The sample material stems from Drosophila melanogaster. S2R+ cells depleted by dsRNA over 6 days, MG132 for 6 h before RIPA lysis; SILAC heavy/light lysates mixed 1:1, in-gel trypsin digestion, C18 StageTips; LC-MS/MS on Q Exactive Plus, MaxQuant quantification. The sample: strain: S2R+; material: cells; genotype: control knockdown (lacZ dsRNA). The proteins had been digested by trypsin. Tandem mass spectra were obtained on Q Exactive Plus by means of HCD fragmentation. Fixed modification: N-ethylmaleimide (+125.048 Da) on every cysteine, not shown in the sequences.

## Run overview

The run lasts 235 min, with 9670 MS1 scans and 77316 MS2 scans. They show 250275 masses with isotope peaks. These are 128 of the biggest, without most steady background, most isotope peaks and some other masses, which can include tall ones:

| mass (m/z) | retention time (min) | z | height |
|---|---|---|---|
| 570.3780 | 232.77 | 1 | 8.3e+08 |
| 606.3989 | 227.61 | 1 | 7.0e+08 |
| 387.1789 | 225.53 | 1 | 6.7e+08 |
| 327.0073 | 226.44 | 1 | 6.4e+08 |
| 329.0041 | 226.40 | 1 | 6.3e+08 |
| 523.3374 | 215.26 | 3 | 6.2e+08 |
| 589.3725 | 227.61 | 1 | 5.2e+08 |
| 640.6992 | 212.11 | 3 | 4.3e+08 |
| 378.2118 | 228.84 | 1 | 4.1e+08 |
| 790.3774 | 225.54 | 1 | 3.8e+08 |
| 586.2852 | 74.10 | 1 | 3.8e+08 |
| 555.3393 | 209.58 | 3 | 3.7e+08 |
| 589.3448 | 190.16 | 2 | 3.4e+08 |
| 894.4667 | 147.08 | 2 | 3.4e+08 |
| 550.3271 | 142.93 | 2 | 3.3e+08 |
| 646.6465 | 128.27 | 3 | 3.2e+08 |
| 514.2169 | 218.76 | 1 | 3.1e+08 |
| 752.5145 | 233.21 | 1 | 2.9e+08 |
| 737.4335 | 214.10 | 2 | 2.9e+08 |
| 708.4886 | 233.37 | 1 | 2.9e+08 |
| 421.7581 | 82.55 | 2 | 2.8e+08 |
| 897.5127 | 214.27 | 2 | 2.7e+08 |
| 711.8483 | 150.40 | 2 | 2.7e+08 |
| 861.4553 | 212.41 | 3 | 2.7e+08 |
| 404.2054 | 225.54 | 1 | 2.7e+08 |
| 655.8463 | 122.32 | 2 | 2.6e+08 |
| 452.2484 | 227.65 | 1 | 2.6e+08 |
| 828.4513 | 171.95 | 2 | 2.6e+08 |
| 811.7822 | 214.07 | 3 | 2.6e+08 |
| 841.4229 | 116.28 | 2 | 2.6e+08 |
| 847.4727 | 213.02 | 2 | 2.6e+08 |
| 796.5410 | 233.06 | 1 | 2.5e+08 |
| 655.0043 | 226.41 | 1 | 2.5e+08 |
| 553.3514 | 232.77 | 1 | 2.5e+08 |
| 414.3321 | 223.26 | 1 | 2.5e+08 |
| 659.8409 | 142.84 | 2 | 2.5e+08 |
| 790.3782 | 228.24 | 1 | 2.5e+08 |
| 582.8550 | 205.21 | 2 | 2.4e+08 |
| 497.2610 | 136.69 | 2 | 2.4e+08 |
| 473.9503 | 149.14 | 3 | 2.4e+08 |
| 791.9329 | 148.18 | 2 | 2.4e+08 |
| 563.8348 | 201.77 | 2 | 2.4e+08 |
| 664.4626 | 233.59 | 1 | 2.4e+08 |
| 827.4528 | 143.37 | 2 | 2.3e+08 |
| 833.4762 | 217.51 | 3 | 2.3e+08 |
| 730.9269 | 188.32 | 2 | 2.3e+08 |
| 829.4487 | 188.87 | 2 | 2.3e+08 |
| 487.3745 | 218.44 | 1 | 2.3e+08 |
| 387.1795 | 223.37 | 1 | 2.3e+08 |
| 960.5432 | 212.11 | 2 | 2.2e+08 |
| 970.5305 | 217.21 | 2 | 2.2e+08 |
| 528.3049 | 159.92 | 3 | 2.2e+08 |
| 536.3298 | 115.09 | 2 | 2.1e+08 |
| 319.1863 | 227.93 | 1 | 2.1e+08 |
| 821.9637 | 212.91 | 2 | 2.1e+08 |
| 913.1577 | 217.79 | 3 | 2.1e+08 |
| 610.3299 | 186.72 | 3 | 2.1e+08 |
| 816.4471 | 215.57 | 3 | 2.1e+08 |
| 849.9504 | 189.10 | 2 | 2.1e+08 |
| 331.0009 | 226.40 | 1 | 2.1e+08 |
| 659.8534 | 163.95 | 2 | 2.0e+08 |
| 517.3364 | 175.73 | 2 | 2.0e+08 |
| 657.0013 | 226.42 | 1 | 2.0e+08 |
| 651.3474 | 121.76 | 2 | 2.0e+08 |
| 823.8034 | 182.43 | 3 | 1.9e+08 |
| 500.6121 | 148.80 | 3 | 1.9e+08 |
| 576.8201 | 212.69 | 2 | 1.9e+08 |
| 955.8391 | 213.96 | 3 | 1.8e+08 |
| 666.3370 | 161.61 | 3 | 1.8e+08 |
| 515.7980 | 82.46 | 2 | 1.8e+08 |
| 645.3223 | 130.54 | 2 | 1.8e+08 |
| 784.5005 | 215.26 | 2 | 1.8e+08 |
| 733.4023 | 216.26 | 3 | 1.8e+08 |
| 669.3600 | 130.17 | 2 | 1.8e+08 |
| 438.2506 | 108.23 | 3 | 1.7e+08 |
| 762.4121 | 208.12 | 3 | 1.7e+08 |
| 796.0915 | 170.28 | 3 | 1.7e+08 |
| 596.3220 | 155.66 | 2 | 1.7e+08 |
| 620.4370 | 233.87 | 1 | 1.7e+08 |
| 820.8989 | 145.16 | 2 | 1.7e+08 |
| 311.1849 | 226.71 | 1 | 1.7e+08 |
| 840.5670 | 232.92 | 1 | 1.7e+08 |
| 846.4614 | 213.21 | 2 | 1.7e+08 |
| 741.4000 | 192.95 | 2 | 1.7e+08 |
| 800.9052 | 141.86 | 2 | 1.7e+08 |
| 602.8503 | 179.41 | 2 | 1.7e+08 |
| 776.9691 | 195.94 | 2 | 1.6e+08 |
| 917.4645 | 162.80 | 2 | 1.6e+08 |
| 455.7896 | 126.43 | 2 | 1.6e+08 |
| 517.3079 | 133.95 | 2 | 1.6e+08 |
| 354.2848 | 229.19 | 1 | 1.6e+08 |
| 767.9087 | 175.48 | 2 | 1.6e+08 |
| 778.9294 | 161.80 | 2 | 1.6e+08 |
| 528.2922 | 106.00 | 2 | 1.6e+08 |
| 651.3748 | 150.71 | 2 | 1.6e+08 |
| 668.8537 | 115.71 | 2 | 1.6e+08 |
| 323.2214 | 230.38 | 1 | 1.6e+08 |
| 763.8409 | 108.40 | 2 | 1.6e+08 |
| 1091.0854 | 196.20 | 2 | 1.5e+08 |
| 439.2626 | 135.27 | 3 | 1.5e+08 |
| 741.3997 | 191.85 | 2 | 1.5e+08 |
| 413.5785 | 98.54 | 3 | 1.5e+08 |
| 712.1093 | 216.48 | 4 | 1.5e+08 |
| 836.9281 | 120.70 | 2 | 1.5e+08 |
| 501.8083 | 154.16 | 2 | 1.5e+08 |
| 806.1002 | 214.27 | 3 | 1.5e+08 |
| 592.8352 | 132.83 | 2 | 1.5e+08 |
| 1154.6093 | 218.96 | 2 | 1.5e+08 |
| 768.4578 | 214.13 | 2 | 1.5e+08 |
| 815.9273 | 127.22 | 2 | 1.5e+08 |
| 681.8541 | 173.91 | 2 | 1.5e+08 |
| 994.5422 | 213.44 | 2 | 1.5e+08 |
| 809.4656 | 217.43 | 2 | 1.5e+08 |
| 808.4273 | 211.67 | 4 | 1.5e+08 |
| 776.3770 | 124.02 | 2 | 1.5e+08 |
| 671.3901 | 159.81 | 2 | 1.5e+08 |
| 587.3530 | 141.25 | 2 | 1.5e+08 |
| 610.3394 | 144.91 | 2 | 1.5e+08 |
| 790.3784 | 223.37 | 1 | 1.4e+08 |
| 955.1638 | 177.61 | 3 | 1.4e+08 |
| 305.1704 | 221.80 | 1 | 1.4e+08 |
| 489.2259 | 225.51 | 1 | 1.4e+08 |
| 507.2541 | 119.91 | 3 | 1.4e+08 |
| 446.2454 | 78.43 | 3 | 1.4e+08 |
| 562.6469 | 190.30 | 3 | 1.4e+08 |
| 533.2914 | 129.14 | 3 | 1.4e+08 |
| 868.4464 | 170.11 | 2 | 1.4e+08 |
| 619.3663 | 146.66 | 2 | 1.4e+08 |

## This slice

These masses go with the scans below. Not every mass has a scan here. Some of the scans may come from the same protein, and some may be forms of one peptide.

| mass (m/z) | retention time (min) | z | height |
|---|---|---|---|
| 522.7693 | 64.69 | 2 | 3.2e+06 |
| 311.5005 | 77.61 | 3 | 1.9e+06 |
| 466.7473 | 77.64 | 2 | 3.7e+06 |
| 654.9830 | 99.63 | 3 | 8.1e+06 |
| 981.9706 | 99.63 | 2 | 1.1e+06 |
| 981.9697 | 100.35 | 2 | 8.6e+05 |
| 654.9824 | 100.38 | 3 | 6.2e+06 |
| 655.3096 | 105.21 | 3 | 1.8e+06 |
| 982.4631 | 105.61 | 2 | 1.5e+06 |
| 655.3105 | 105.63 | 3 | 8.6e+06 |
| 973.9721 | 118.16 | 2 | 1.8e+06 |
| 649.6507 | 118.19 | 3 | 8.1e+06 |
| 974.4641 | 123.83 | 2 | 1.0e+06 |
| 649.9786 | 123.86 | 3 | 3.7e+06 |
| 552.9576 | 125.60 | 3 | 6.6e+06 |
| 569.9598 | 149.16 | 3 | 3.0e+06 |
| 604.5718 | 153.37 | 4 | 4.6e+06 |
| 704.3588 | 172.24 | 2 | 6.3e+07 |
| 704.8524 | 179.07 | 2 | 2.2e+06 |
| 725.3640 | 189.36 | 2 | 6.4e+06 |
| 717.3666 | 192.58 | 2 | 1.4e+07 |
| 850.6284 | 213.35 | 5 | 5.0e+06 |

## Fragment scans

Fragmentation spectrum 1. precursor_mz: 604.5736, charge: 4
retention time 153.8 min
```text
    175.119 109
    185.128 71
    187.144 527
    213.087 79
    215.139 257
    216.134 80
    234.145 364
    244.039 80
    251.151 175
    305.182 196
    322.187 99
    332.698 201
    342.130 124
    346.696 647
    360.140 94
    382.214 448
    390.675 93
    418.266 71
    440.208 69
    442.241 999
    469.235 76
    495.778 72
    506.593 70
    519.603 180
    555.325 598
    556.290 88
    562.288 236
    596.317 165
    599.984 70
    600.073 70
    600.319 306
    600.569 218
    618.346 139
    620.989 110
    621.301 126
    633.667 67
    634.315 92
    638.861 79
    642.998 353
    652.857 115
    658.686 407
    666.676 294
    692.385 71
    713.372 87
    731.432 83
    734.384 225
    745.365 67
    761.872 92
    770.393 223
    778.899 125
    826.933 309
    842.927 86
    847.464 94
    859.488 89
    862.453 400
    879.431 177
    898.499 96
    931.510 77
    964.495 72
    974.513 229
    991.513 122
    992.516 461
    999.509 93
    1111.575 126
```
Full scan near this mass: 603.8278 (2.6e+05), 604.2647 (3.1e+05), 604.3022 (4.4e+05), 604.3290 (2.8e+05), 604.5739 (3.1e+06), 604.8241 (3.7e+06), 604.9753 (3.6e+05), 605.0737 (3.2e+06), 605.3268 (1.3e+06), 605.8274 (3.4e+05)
Peptide matches:
* RVADLHALNSNLHDQIEALASK: 99%
Source protein: Nucleoprotein TPR (Mgtor, A1Z8P9)
Assignments:
234.145: y2
305.182: y3
418.266: y4
618.346: y6
731.432: y7
859.488: y8
974.513: y9
1111.575: y10
556.290: y10++
713.372: y13++
770.393: y14++
826.933: y15++
862.453: y16++
620.989: y17+++
658.686: y18+++
442.241: b4
555.325: b5
692.385: b6
346.696: b6++
382.214: b7++
495.778: b9++
596.317: b11++
652.857: b12++
778.899: b14++
519.603: b14+++
842.927: b15++
562.288: b15+++
599.984: b16+++
642.998: b17+++
999.509: b18++
666.676: b18+++
216.134: y2-H2O
761.872: y14-NH3++
600.073: parent-H2O++++
600.319: parent-NH3++++
185.128: internal AL
251.151: internal LH
322.187: internal LHA
600.569: parent-NH3++++ isotope

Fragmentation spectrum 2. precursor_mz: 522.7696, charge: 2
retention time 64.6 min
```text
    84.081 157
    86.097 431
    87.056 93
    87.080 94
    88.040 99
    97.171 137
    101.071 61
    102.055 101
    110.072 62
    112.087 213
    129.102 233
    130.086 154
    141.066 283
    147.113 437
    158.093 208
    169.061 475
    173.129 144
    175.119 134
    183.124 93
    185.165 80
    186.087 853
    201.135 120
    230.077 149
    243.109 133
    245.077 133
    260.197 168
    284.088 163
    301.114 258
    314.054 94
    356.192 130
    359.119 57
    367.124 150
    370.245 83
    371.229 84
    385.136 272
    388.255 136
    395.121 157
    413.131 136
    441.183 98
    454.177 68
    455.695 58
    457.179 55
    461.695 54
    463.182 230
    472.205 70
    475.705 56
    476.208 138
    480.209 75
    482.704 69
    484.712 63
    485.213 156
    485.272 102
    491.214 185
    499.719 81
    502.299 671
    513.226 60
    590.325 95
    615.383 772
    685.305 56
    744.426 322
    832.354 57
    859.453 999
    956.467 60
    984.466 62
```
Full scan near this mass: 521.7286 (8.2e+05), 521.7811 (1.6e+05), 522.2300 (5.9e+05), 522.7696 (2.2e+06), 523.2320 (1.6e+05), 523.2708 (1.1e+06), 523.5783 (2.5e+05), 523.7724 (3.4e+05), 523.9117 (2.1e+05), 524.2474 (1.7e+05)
Peptide matches:
* ANDELNQLK: 99%
Source protein: Nucleoprotein TPR (Mgtor, A1Z8P9)
Assignments:
147.113: y1
260.197: y2
388.255: y3
502.299: y4
615.383: y5
744.426: y6
859.453: y7
186.087: b2
301.114: b3
129.102: y1-H2O
130.086: y1-NH3
370.245: y3-H2O
371.229: y3-NH3
485.272: y4-NH3
956.467: y8-NH3
169.061: b2-NH3
284.088: b3-NH3
413.131: b4-NH3
158.093: a2
230.077: internal ND
243.109: internal NQ
245.077: internal DE
356.192: internal LNQ
359.119: internal NDE
472.205: internal NDEL
84.081: imm K-NH3
86.097: imm L/I
87.056: imm N
88.040: imm D
101.071: imm Q
102.055: imm E

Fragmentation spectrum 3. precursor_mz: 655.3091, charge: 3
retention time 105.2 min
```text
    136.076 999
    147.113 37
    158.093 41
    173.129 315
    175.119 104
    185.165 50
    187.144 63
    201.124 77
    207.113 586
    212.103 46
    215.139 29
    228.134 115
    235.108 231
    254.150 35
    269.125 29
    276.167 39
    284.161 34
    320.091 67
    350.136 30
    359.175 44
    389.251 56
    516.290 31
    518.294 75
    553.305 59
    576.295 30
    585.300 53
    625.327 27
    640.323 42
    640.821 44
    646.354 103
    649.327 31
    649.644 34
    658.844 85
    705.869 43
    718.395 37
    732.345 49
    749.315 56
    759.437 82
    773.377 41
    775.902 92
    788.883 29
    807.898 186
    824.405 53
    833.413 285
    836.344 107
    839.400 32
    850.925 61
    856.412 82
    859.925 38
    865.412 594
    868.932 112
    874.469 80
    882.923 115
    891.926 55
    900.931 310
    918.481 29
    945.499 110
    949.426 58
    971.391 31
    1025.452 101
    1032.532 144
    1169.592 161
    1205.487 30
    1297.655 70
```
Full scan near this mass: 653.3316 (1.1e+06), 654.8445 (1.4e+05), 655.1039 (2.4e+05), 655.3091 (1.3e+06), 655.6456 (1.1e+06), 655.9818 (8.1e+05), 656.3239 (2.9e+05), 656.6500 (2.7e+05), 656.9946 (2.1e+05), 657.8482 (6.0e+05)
Peptide matches:
* YAN[Deamidated]GM[Oxidation]IQHSADIQELTR: 99%
Source protein: Nucleoprotein TPR (Mgtor, A1Z8P9)
Assignments:
175.119: y1
276.167: y2
389.251: y3
518.294: y4
646.354: y5
759.437: y6
874.469: y7
945.499: y8
1032.532: y9
1169.592: y10
585.300: y10++
1297.655: y11
649.327: y11++
705.869: y12++
807.898: y14++
865.412: y15++
900.931: y16++
235.108: b2
350.136: b3
1205.487: b11
158.093: y1-NH3
576.295: y10-H2O++
640.323: y11-H2O++
640.821: y11-NH3++
775.902: y14-CH4SO++
833.413: y15-CH4SO++
856.412: y15-H2O++
868.932: y16-CH4SO++
891.926: y16-H2O++
207.113: a2
187.144: internal LT-CO
215.139: internal LT
320.091: internal N[Deamidated]GM[Oxidation]
136.076: imm Y

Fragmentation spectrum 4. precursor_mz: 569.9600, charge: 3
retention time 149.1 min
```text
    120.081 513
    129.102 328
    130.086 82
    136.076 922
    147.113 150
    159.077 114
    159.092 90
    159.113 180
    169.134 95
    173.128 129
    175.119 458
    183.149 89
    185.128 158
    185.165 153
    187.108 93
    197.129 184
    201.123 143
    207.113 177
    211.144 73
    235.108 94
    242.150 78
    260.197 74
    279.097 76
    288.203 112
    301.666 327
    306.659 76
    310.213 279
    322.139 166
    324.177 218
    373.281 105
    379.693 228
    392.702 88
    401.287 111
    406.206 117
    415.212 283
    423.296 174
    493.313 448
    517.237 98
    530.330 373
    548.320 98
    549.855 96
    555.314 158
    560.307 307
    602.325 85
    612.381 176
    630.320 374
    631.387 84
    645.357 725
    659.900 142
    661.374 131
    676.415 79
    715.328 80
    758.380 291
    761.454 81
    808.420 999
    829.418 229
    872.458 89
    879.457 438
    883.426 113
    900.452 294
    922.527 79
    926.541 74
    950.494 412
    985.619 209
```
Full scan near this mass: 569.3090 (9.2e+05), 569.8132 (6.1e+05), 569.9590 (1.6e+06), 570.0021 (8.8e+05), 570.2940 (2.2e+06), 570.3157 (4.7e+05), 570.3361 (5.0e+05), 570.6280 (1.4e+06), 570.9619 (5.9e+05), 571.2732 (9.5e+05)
Peptide matches:
* SGRESLQAAYDELLR: 99%
Source protein: Nucleoprotein TPR (Mgtor, A1Z8P9)
Assignments:
175.119: y1
288.203: y2
401.287: y3
530.330: y4
645.357: y5
808.420: y6
879.457: y7
950.494: y8
517.237: b5
630.320: b6
758.380: b7
379.693: b7++
829.418: b8
415.212: b8++
900.452: b9
306.659: b6-H2O++
406.206: b8-H2O++
883.426: b9-NH3
602.325: a6
872.458: a9
173.128: internal SL-CO
201.123: internal SL
207.113: internal AY-CO
235.108: internal AY
242.150: internal LQ
279.097: internal YD
136.076: imm Y

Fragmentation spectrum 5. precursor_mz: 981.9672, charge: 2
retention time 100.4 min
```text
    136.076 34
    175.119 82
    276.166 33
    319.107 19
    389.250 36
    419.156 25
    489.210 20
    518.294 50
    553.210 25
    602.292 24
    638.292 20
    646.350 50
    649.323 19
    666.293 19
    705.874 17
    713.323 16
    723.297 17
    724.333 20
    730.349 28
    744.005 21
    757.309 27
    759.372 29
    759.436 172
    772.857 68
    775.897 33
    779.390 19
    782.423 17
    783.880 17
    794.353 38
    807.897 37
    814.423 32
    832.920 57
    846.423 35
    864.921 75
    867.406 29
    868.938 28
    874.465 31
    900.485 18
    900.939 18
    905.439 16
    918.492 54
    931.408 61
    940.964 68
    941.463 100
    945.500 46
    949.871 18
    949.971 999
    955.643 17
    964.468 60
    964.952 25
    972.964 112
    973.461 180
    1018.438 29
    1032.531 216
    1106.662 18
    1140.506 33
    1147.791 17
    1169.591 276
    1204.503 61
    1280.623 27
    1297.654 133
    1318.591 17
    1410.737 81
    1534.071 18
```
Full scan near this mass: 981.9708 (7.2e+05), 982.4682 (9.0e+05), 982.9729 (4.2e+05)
Relative to scan 3, this peptide measures about 0.99 Da lighter. Recurring here: scan 3's y7, y8, y9, y10, y11, y11++, y12++ and y14++. Shifted by that mass, divided by the ion's charge: that scan's b11 to 1204.503, y15++ to 864.921.
Peptide matches:
* YANGM[Oxidation]IQHSADIQELTR: 99%
Source protein: Nucleoprotein TPR (Mgtor, A1Z8P9)
Assignments:
175.119: y1
276.166: y2
389.250: y3
518.294: y4
646.350: y5
759.436: y6
874.465: y7
945.500: y8
1032.531: y9
1169.591: y10
1297.654: y11
649.323: y11++
1410.737: y12
705.874: y12++
779.390: y13++
807.897: y14++
864.921: y15++
553.210: b5
666.293: b6
794.353: b7
931.408: b8
1018.438: b9
1204.503: b11
1280.623: y11-NH3
775.897: y14-CH4SO++
832.920: y15-CH4SO++
489.210: b5-CH4SO
602.292: b6-CH4SO
730.349: b7-CH4SO
867.406: b8-CH4SO
1140.506: b11-CH4SO
638.292: a6
949.971: parent-CH4SO++
972.964: parent-H2O++
973.461: parent-NH3++
319.107: internal NGM[Oxidation]
136.076: imm Y

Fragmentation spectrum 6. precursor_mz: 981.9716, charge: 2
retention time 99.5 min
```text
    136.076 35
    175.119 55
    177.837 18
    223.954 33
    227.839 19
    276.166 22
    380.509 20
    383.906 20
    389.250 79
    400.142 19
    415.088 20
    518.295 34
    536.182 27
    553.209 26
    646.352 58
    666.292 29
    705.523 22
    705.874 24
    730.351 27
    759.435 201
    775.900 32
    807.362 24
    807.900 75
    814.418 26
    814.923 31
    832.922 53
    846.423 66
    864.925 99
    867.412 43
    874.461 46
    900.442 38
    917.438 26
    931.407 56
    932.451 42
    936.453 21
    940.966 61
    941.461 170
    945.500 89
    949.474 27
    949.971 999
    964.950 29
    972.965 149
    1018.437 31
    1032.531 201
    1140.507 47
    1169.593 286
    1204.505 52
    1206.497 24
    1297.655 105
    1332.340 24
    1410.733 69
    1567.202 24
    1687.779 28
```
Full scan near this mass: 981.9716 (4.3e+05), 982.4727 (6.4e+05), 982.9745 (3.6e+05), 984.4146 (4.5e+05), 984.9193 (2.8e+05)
The same precursor as scan 5. Shared peaks include that scan's y8, y9, y10, y11, y12, y12++, y14++ and y15++.
Peptide matches:
* YANGM[Oxidation]IQHSADIQELTR: 99%
Source protein: Nucleoprotein TPR (Mgtor, A1Z8P9)
Assignments:
175.119: y1
276.166: y2
389.250: y3
518.295: y4
646.352: y5
759.435: y6
874.461: y7
945.500: y8
1032.531: y9
1169.593: y10
1297.655: y11
1410.733: y12
705.874: y12++
807.900: y14++
864.925: y15++
900.442: y16++
553.209: b5
666.292: b6
931.407: b8
1018.437: b9
1204.505: b11
1687.779: b15
775.900: y14-CH4SO++
832.922: y15-CH4SO++
536.182: b5-NH3
730.351: b7-CH4SO
867.412: b8-CH4SO
1140.507: b11-CH4SO
949.971: parent-CH4SO++
972.965: parent-H2O++
136.076: imm Y

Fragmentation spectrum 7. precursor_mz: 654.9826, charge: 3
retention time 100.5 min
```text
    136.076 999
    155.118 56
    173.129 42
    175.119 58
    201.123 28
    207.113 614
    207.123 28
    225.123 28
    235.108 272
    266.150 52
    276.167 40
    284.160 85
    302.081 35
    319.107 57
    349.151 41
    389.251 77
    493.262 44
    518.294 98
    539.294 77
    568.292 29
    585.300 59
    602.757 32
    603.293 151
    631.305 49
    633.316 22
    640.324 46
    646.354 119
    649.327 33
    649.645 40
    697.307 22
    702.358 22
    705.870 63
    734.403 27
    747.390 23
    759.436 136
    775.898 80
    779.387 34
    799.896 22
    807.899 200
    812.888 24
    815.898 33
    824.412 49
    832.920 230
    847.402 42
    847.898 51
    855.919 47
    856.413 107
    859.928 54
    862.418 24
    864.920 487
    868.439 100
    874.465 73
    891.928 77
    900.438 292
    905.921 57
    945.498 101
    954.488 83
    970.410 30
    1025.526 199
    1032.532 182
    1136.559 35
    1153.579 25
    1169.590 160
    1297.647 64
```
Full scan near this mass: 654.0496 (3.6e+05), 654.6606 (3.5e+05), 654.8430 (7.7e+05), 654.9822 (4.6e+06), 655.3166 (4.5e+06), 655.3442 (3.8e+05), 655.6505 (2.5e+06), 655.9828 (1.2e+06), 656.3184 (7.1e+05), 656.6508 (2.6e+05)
The same neutral mass as scan 6, in a different charge state. Shared peaks include that scan's y8, y9, y10, y11, y12++, y14++, y15++ and y16++.
Peptide matches:
* YANGM[Oxidation]IQHSADIQELTR: 99%
Source protein: Nucleoprotein TPR (Mgtor, A1Z8P9)
Assignments:
175.119: y1
276.167: y2
389.251: y3
518.294: y4
646.354: y5
759.436: y6
874.465: y7
945.498: y8
1032.532: y9
1169.590: y10
585.300: y10++
1297.647: y11
649.327: y11++
705.870: y12++
779.387: y13++
807.899: y14++
864.920: y15++
900.438: y16++
235.108: b2
349.151: b3
602.757: b11++
640.324: y11-H2O++
747.390: y13-CH4SO++
775.898: y14-CH4SO++
832.920: y15-CH4SO++
855.919: y15-H2O++
856.413: y15-NH3++
868.439: y16-CH4SO++
891.928: y16-NH3++
207.113: a2
319.107: internal NGM[Oxidation]
136.076: imm Y

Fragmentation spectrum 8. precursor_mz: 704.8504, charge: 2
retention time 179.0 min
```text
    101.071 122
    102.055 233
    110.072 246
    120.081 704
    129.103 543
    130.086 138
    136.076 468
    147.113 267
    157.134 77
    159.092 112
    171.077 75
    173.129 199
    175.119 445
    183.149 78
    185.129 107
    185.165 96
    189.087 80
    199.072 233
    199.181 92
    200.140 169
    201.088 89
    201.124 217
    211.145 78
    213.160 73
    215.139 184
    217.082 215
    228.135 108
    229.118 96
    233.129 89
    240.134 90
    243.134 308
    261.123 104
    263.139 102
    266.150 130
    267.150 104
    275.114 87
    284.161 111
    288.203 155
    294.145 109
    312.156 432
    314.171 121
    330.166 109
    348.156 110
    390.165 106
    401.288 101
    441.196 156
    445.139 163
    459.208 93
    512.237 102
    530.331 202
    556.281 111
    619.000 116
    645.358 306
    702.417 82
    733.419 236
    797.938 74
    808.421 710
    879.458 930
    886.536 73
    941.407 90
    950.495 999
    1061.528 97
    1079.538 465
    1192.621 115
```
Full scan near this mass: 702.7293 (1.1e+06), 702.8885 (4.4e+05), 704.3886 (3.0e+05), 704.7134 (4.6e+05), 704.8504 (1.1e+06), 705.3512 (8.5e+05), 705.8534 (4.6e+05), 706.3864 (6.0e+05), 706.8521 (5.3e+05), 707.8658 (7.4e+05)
Against scan 4, the neutral mass is about 299.17 Da lighter. Recurring here: scan 4's y1, y2, y3, y4, y5, y6, y7 and y8. Moved by the same mass: that scan's b7 to 459.208 (b4 here).
Peptide matches:
* ESLQ[Deamidated]AAYDELLR: 99%
Source protein: Nucleoprotein TPR (Mgtor, A1Z8P9)
Assignments:
175.119: y1
288.203: y2
401.288: y3
530.331: y4
645.358: y5
808.421: y6
879.458: y7
950.495: y8
1079.538: y9
1192.621: y10
217.082: b2
330.166: b3
459.208: b4
1061.528: y9-H2O
199.072: b2-H2O
312.156: b3-H2O
441.196: b4-H2O
512.237: b5-H2O
102.055: a1
189.087: a2
173.129: internal SL-CO
201.088: internal Q[Deamidated]A
201.124: internal SL
215.139: internal LQ[Deamidated]-CO
243.134: internal LQ[Deamidated]
314.171: internal LQ[Deamidated]A
136.076: imm Y

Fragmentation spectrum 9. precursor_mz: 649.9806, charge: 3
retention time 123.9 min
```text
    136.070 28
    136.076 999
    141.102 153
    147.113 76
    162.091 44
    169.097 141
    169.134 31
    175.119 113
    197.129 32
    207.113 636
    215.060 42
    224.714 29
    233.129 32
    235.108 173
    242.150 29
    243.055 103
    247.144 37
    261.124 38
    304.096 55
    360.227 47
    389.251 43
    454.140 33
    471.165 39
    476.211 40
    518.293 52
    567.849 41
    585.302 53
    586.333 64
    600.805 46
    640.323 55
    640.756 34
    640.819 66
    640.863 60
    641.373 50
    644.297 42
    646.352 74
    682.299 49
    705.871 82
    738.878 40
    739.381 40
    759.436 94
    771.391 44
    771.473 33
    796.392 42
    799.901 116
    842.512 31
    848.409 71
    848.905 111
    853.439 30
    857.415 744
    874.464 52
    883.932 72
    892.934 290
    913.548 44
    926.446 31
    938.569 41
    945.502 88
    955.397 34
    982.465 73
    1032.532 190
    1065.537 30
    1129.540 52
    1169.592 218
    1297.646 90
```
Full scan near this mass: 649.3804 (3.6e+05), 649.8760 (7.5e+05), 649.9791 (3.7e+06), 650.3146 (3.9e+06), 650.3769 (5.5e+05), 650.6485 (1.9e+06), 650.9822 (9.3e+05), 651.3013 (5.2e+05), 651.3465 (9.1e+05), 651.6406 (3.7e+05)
Against scan 3, the neutral mass is about 15.99 Da lighter. Recurring here: that scan's y6, y7, y8, y9, y10, y10++, y11 and y12++. Moved by the same mass, divided by the ion's charge: scan 3's y14++ to 799.901, y15++ to 857.415, y16++ to 892.934.
Peptide matches:
* YAN[Deamidated]GMIQHSADIQELTR: 99%
Source protein: Nucleoprotein TPR (Mgtor, A1Z8P9)
Assignments:
175.119: y1
389.251: y3
518.293: y4
646.352: y5
759.436: y6
874.464: y7
945.502: y8
1032.532: y9
1169.592: y10
585.302: y10++
1297.646: y11
705.871: y12++
771.391: y13++
799.901: y14++
857.415: y15++
892.934: y16++
235.108: b2
640.323: y11-H2O++
640.819: y11-NH3++
848.409: y15-H2O++
848.905: y15-NH3++
883.932: y16-H2O++
207.113: a2
242.150: internal IQ
304.096: internal N[Deamidated]GM
136.076: imm Y

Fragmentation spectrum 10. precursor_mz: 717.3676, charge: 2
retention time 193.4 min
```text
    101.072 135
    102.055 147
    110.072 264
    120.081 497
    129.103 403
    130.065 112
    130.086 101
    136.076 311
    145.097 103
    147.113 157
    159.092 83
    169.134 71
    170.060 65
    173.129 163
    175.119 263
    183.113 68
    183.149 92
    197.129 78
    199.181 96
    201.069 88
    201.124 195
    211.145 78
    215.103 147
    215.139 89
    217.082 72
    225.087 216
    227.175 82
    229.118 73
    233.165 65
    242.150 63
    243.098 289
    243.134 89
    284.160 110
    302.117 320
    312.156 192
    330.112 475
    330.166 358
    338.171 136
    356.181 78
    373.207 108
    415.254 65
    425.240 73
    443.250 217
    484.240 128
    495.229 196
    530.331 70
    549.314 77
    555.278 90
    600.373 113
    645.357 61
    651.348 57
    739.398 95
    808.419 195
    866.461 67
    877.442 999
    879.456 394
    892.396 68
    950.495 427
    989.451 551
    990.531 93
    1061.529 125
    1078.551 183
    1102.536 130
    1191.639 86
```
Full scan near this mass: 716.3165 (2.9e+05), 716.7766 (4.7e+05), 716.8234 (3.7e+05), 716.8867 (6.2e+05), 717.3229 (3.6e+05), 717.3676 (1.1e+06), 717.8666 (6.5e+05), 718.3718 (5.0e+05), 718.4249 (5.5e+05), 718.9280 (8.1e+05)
Relative to scan 8, the neutral mass is about 25.03 Da heavier. The peaks in common include that scan's y1, y4, y5, y6, y7 and y8. Moved by the same mass: that scan's b4 to 484.240.
Peptide matches:
* [Delta:H(2)C(2)]-ESLQAAYDELLR: 85%
* other: 15%
Source protein: Nucleoprotein TPR (Mgtor, A1Z8P9)
Assignments:
175.119: y1
530.331: y4
645.357: y5
808.419: y6
879.456: y7
950.495: y8
1078.551: y9
1191.639: y10
243.098: b2
356.181: b3
484.240: b4
555.278: b5
1061.529: y9-NH3
225.087: b2-H2O
338.171: b3-H2O
215.103: a2
101.072: imm Q
102.055: imm E
136.076: imm Y

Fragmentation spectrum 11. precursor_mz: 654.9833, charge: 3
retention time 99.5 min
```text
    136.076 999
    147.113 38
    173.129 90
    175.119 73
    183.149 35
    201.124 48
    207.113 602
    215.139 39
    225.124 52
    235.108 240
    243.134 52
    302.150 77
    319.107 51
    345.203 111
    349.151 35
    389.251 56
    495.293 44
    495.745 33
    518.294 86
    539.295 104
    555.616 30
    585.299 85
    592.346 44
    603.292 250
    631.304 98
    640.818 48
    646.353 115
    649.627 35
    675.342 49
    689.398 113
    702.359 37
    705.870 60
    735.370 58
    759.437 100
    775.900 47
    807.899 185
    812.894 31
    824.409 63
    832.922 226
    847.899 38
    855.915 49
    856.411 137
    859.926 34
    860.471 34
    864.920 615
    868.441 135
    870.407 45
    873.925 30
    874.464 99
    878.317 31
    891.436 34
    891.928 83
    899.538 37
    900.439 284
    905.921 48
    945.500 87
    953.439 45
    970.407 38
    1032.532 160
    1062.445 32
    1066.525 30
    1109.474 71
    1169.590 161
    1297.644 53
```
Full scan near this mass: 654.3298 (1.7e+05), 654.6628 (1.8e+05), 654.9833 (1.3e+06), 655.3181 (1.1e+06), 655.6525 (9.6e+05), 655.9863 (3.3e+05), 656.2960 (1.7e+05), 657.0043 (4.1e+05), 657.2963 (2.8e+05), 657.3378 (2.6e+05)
The same neutral mass as scan 6, in a different charge state and at about the same time. The peaks in common include that scan's y8, y9, y10, y11, y12++, y14++, y15++ and y16++.
Peptide matches:
* YANGM[Oxidation]IQHSADIQELTR: 99%
Source protein: Nucleoprotein TPR (Mgtor, A1Z8P9)
Assignments:
175.119: y1
389.251: y3
518.294: y4
646.353: y5
759.437: y6
874.464: y7
945.500: y8
1032.532: y9
1169.590: y10
585.299: y10++
1297.644: y11
705.870: y12++
807.899: y14++
864.920: y15++
900.439: y16++
235.108: b2
349.151: b3
640.818: y11-NH3++
775.900: y14-CH4SO++
832.922: y15-CH4SO++
855.915: y15-H2O++
856.411: y15-NH3++
868.441: y16-CH4SO++
891.436: y16-H2O++
891.928: y16-NH3++
207.113: a2
215.139: internal LT
225.124: internal EL-H2O
243.134: internal EL
319.107: internal NGM[Oxidation]
136.076: imm Y

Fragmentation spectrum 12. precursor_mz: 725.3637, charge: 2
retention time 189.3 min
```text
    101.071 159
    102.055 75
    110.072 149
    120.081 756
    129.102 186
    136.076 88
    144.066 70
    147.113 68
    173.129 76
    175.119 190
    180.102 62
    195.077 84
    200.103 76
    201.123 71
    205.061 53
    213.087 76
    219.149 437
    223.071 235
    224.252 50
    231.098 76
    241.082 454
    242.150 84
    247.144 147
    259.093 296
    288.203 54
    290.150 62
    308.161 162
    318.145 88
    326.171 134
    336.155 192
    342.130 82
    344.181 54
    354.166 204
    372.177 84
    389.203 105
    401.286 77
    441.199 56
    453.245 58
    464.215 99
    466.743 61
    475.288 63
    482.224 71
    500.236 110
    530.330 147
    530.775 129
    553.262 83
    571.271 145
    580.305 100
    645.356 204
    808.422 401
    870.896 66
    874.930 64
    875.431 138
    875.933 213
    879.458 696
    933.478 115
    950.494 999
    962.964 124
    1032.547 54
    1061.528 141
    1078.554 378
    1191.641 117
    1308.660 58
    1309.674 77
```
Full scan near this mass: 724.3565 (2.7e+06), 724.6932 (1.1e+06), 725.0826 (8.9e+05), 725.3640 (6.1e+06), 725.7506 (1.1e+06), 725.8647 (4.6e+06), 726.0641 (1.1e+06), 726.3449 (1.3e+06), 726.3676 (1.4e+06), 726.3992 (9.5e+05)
Compared with scan 10, this peptide measures about 15.99 Da heavier. The peaks in common include scan 10's y1, y4, y5, y6, y7, y8, y9 and y10. Moved by the same mass: scan 10's b2 to 259.093, b3 to 372.177, b4 to 500.236, b5 to 571.271.
Peptide matches:
* [Acetyl]-ESLQAAYDELLR: 80%
* other: 20%
Source protein: Nucleoprotein TPR (Mgtor, A1Z8P9), if the peptide is right
Assignments:
175.119: y1
288.203: y2
401.286: y3
530.330: y4
645.356: y5
808.422: y6
879.458: y7
950.494: y8
1078.554: y9
1191.641: y10
259.093: b2
372.177: b3
500.236: b4
571.271: b5
466.743: y8-H2O++
1061.528: y9-NH3
530.775: y9-H2O++
241.082: b2-H2O
354.166: b3-H2O
482.224: b4-H2O
553.262: b5-H2O
144.066: a1
231.098: a2
344.181: a3
173.129: internal SL-CO
200.103: internal QA
201.123: internal SL
242.150: internal LQ
101.071: imm Q
102.055: imm E
136.076: imm Y

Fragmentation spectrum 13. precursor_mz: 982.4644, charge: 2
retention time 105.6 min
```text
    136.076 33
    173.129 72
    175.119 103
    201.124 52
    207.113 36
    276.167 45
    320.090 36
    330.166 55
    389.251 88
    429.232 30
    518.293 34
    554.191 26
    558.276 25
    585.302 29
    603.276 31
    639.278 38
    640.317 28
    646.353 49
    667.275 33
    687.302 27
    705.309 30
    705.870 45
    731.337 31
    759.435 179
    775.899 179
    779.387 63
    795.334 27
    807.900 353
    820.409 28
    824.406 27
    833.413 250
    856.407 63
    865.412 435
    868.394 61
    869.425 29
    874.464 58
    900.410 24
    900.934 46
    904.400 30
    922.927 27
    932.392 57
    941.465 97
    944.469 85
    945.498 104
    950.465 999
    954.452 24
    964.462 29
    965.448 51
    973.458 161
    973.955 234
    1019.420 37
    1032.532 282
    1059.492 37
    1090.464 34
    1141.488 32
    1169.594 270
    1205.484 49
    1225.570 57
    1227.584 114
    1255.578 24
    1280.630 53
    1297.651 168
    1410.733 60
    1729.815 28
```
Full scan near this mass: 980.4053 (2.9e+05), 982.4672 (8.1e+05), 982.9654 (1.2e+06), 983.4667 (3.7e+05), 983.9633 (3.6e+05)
The same neutral mass as scan 3, in a different charge state and at about the same time. Shared peaks include scan 3's y9, y10, y10++, y11, y12++, y14++, y15++ and y16++.
Peptide matches:
* YAN[Deamidated]GM[Oxidation]IQHSADIQELTR: 99%
Source protein: Nucleoprotein TPR (Mgtor, A1Z8P9)
Assignments:
175.119: y1
276.167: y2
389.251: y3
518.293: y4
646.353: y5
759.435: y6
874.464: y7
945.498: y8
1032.532: y9
1169.594: y10
585.302: y10++
1297.651: y11
1410.733: y12
705.870: y12++
779.387: y13++
807.900: y14++
1729.815: y15
865.412: y15++
900.934: y16++
554.191: b5
667.275: b6
795.334: b7
932.392: b8
1019.420: b9
1090.464: b10
1205.484: b11
1280.630: y11-NH3
640.317: y11-H2O++
775.899: y14-CH4SO++
833.413: y15-CH4SO++
856.407: y15-H2O++
603.276: b6-CH4SO
731.337: b7-CH4SO
868.394: b8-CH4SO
1141.488: b11-CH4SO
207.113: a2
639.278: a6
904.400: a8
950.465: parent-CH4SO++
973.458: parent-H2O++
973.955: parent-NH3++
320.090: internal N[Deamidated]GM[Oxidation]
136.076: imm Y

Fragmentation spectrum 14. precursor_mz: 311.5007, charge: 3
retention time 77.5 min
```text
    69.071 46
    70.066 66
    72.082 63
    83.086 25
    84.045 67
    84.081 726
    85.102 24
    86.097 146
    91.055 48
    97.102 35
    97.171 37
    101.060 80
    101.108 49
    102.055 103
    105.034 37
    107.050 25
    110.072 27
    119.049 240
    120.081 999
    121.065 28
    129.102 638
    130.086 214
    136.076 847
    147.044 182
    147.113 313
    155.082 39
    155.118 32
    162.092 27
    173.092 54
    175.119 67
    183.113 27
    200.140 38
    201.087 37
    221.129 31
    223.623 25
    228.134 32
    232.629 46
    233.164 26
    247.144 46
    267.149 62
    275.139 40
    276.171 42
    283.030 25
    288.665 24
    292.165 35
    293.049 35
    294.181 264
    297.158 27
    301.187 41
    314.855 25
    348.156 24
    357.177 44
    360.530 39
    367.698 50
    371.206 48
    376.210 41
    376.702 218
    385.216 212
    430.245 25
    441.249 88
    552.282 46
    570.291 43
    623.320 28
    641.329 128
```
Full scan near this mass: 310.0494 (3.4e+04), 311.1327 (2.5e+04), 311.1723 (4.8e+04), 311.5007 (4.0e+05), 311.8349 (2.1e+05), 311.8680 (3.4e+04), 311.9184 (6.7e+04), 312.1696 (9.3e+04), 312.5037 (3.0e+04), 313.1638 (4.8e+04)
Peptide matches:
* YKAEFFK: 99%
Source protein: Nucleoprotein TPR (Mgtor, A1Z8P9)
Assignments:
147.113: y1
294.181: y2
441.249: y3
221.129: y3++
570.291: y4
641.329: y5
385.216: y6++
292.165: b2
129.102: y1-H2O
130.086: y1-NH3
276.171: y2-H2O
552.282: y4-H2O
623.320: y5-H2O
376.210: y6-H2O++
376.702: y6-NH3++
275.139: b2-NH3
173.092: internal AE-CO
200.140: internal KA
201.087: internal AE
348.156: internal AEF
84.045: imm E-H2O
84.081: imm K-NH3
101.108: imm K
102.055: imm E
120.081: imm F
136.076: imm Y

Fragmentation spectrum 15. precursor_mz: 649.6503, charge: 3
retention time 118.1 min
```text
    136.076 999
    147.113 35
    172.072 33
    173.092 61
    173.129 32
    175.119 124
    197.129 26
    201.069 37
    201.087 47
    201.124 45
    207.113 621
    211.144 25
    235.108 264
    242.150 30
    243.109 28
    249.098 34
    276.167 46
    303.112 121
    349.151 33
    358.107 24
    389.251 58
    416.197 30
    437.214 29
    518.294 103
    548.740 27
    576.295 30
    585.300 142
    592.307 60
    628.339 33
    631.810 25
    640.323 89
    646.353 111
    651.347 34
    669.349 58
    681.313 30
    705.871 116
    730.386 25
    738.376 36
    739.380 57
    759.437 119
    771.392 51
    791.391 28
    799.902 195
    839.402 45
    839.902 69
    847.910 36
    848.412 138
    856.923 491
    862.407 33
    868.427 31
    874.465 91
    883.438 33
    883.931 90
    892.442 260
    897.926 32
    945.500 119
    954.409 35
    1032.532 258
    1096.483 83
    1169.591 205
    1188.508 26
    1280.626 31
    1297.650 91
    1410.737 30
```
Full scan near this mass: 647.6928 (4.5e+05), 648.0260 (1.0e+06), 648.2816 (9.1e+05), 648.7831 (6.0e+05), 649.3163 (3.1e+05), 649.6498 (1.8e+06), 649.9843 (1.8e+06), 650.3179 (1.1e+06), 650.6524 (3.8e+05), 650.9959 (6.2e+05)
Compared with scan 9, this peptide measures about 0.99 Da lighter. Recurring here: that scan's y8, y9, y10, y10++, y11, y12++, y13++ and y14++. Shifted by that mass, divided by the ion's charge: scan 9's y15++ to 856.923, y16++ to 892.442.
Peptide matches:
* YANGMIQHSADIQELTR: 99%
Source protein: Nucleoprotein TPR (Mgtor, A1Z8P9)
Assignments:
175.119: y1
276.167: y2
389.251: y3
518.294: y4
646.353: y5
759.437: y6
874.465: y7
945.500: y8
1032.532: y9
1169.591: y10
585.300: y10++
1297.650: y11
1410.737: y12
705.871: y12++
771.392: y13++
799.902: y14++
856.923: y15++
892.442: y16++
235.108: b2
349.151: b3
1188.508: b11
628.339: y5-H2O
576.295: y10-H2O++
1280.626: y11-NH3
640.323: y11-H2O++
791.391: y14-NH3++
847.910: y15-H2O++
848.412: y15-NH3++
883.438: y16-H2O++
883.931: y16-NH3++
207.113: a2
172.072: internal NG
242.150: internal IQ
243.109: internal ANG
303.112: internal NGM
416.197: internal NGMI
136.076: imm Y

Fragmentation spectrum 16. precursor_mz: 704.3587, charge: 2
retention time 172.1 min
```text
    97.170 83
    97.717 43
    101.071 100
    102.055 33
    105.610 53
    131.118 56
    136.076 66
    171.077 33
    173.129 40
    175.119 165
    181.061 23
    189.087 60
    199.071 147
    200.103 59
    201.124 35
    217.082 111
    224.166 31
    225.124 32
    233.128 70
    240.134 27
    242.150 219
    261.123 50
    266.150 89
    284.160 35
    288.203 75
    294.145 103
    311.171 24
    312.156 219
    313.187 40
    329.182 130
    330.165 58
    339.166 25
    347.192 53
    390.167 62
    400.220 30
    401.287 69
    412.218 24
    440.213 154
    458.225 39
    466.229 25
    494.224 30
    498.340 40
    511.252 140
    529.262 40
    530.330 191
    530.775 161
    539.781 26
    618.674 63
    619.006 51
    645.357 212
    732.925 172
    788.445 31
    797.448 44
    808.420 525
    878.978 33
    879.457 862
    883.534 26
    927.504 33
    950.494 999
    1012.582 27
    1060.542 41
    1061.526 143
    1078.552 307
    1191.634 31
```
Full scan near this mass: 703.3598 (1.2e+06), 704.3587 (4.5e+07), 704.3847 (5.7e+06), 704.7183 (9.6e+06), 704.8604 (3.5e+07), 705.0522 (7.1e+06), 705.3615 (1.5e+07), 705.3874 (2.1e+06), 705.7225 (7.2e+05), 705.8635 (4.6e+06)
Relative to scan 8, the neutral mass is about 0.98 Da lighter. Recurring here: that scan's y1, y2, y3, y4, y5, y6, y7 and y8. Moved by the same mass: that scan's b4 to 458.225, y9 to 1078.552, y10 to 1191.634.
Peptide matches:
* ESLQAAYDELLR: 99%
Source protein: Nucleoprotein TPR (Mgtor, A1Z8P9)
Assignments:
175.119: y1
288.203: y2
401.287: y3
530.330: y4
645.357: y5
808.420: y6
879.457: y7
950.494: y8
1078.552: y9
539.781: y9++
1191.634: y10
217.082: b2
330.165: b3
458.225: b4
529.262: b5
1060.542: y9-H2O
1061.526: y9-NH3
530.775: y9-H2O++
199.071: b2-H2O
312.156: b3-H2O
440.213: b4-H2O
511.252: b5-H2O
102.055: a1
189.087: a2
173.129: internal SL-CO
200.103: internal QA
201.124: internal SL
242.150: internal LQ
311.171: internal SLQ-H2O
313.187: internal LQA
329.182: internal SLQ
400.220: internal SLQA
101.071: imm Q
136.076: imm Y

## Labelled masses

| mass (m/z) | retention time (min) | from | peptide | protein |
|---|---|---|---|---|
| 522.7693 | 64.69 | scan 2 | ANDELNQLK | Mgtor |
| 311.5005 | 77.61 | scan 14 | YKAEFFK | Mgtor |
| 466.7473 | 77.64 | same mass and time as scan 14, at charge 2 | YKAEFFK | Mgtor |
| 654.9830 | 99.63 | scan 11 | YANGM[Oxidation]IQHSADIQELTR | Mgtor |
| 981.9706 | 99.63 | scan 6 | YANGM[Oxidation]IQHSADIQELTR | Mgtor |
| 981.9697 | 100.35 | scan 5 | YANGM[Oxidation]IQHSADIQELTR | Mgtor |
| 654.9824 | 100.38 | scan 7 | YANGM[Oxidation]IQHSADIQELTR | Mgtor |
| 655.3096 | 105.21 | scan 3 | YAN[Deamidated]GM[Oxidation]IQHSADIQELTR | Mgtor |
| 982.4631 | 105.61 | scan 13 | YAN[Deamidated]GM[Oxidation]IQHSADIQELTR | Mgtor |
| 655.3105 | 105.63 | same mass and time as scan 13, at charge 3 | YAN[Deamidated]GM[Oxidation]IQHSADIQELTR | Mgtor |
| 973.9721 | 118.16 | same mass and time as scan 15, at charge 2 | YANGMIQHSADIQELTR | Mgtor |
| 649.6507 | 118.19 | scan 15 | YANGMIQHSADIQELTR | Mgtor |
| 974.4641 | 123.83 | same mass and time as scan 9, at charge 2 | YAN[Deamidated]GMIQHSADIQELTR | Mgtor |
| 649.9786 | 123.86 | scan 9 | YAN[Deamidated]GMIQHSADIQELTR | Mgtor |
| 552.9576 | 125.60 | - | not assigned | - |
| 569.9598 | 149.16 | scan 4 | SGRESLQAAYDELLR | Mgtor |
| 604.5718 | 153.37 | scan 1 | RVADLHALNSNLHDQIEALASK | Mgtor |
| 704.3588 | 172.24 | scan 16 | ESLQAAYDELLR | Mgtor |
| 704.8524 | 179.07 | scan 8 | ESLQ[Deamidated]AAYDELLR | Mgtor |
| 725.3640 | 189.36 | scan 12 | [Acetyl]-ESLQAAYDELLR (uncertain) | Mgtor, if the peptide is right |
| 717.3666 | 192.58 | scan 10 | [Delta:H(2)C(2)]-ESLQAAYDELLR | Mgtor |
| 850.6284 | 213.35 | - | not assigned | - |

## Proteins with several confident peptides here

- Scans 1, 2, 3, 4, 5, 6, 7, 8, 9, 10, 11, 13, 14, 15 and 16: 6 peptides of Nucleoprotein TPR (Mgtor, A1Z8P9). These scans cover residues 1074-1121 and 1140-1161 of its 2346 residues. Scan 12 may belong here too.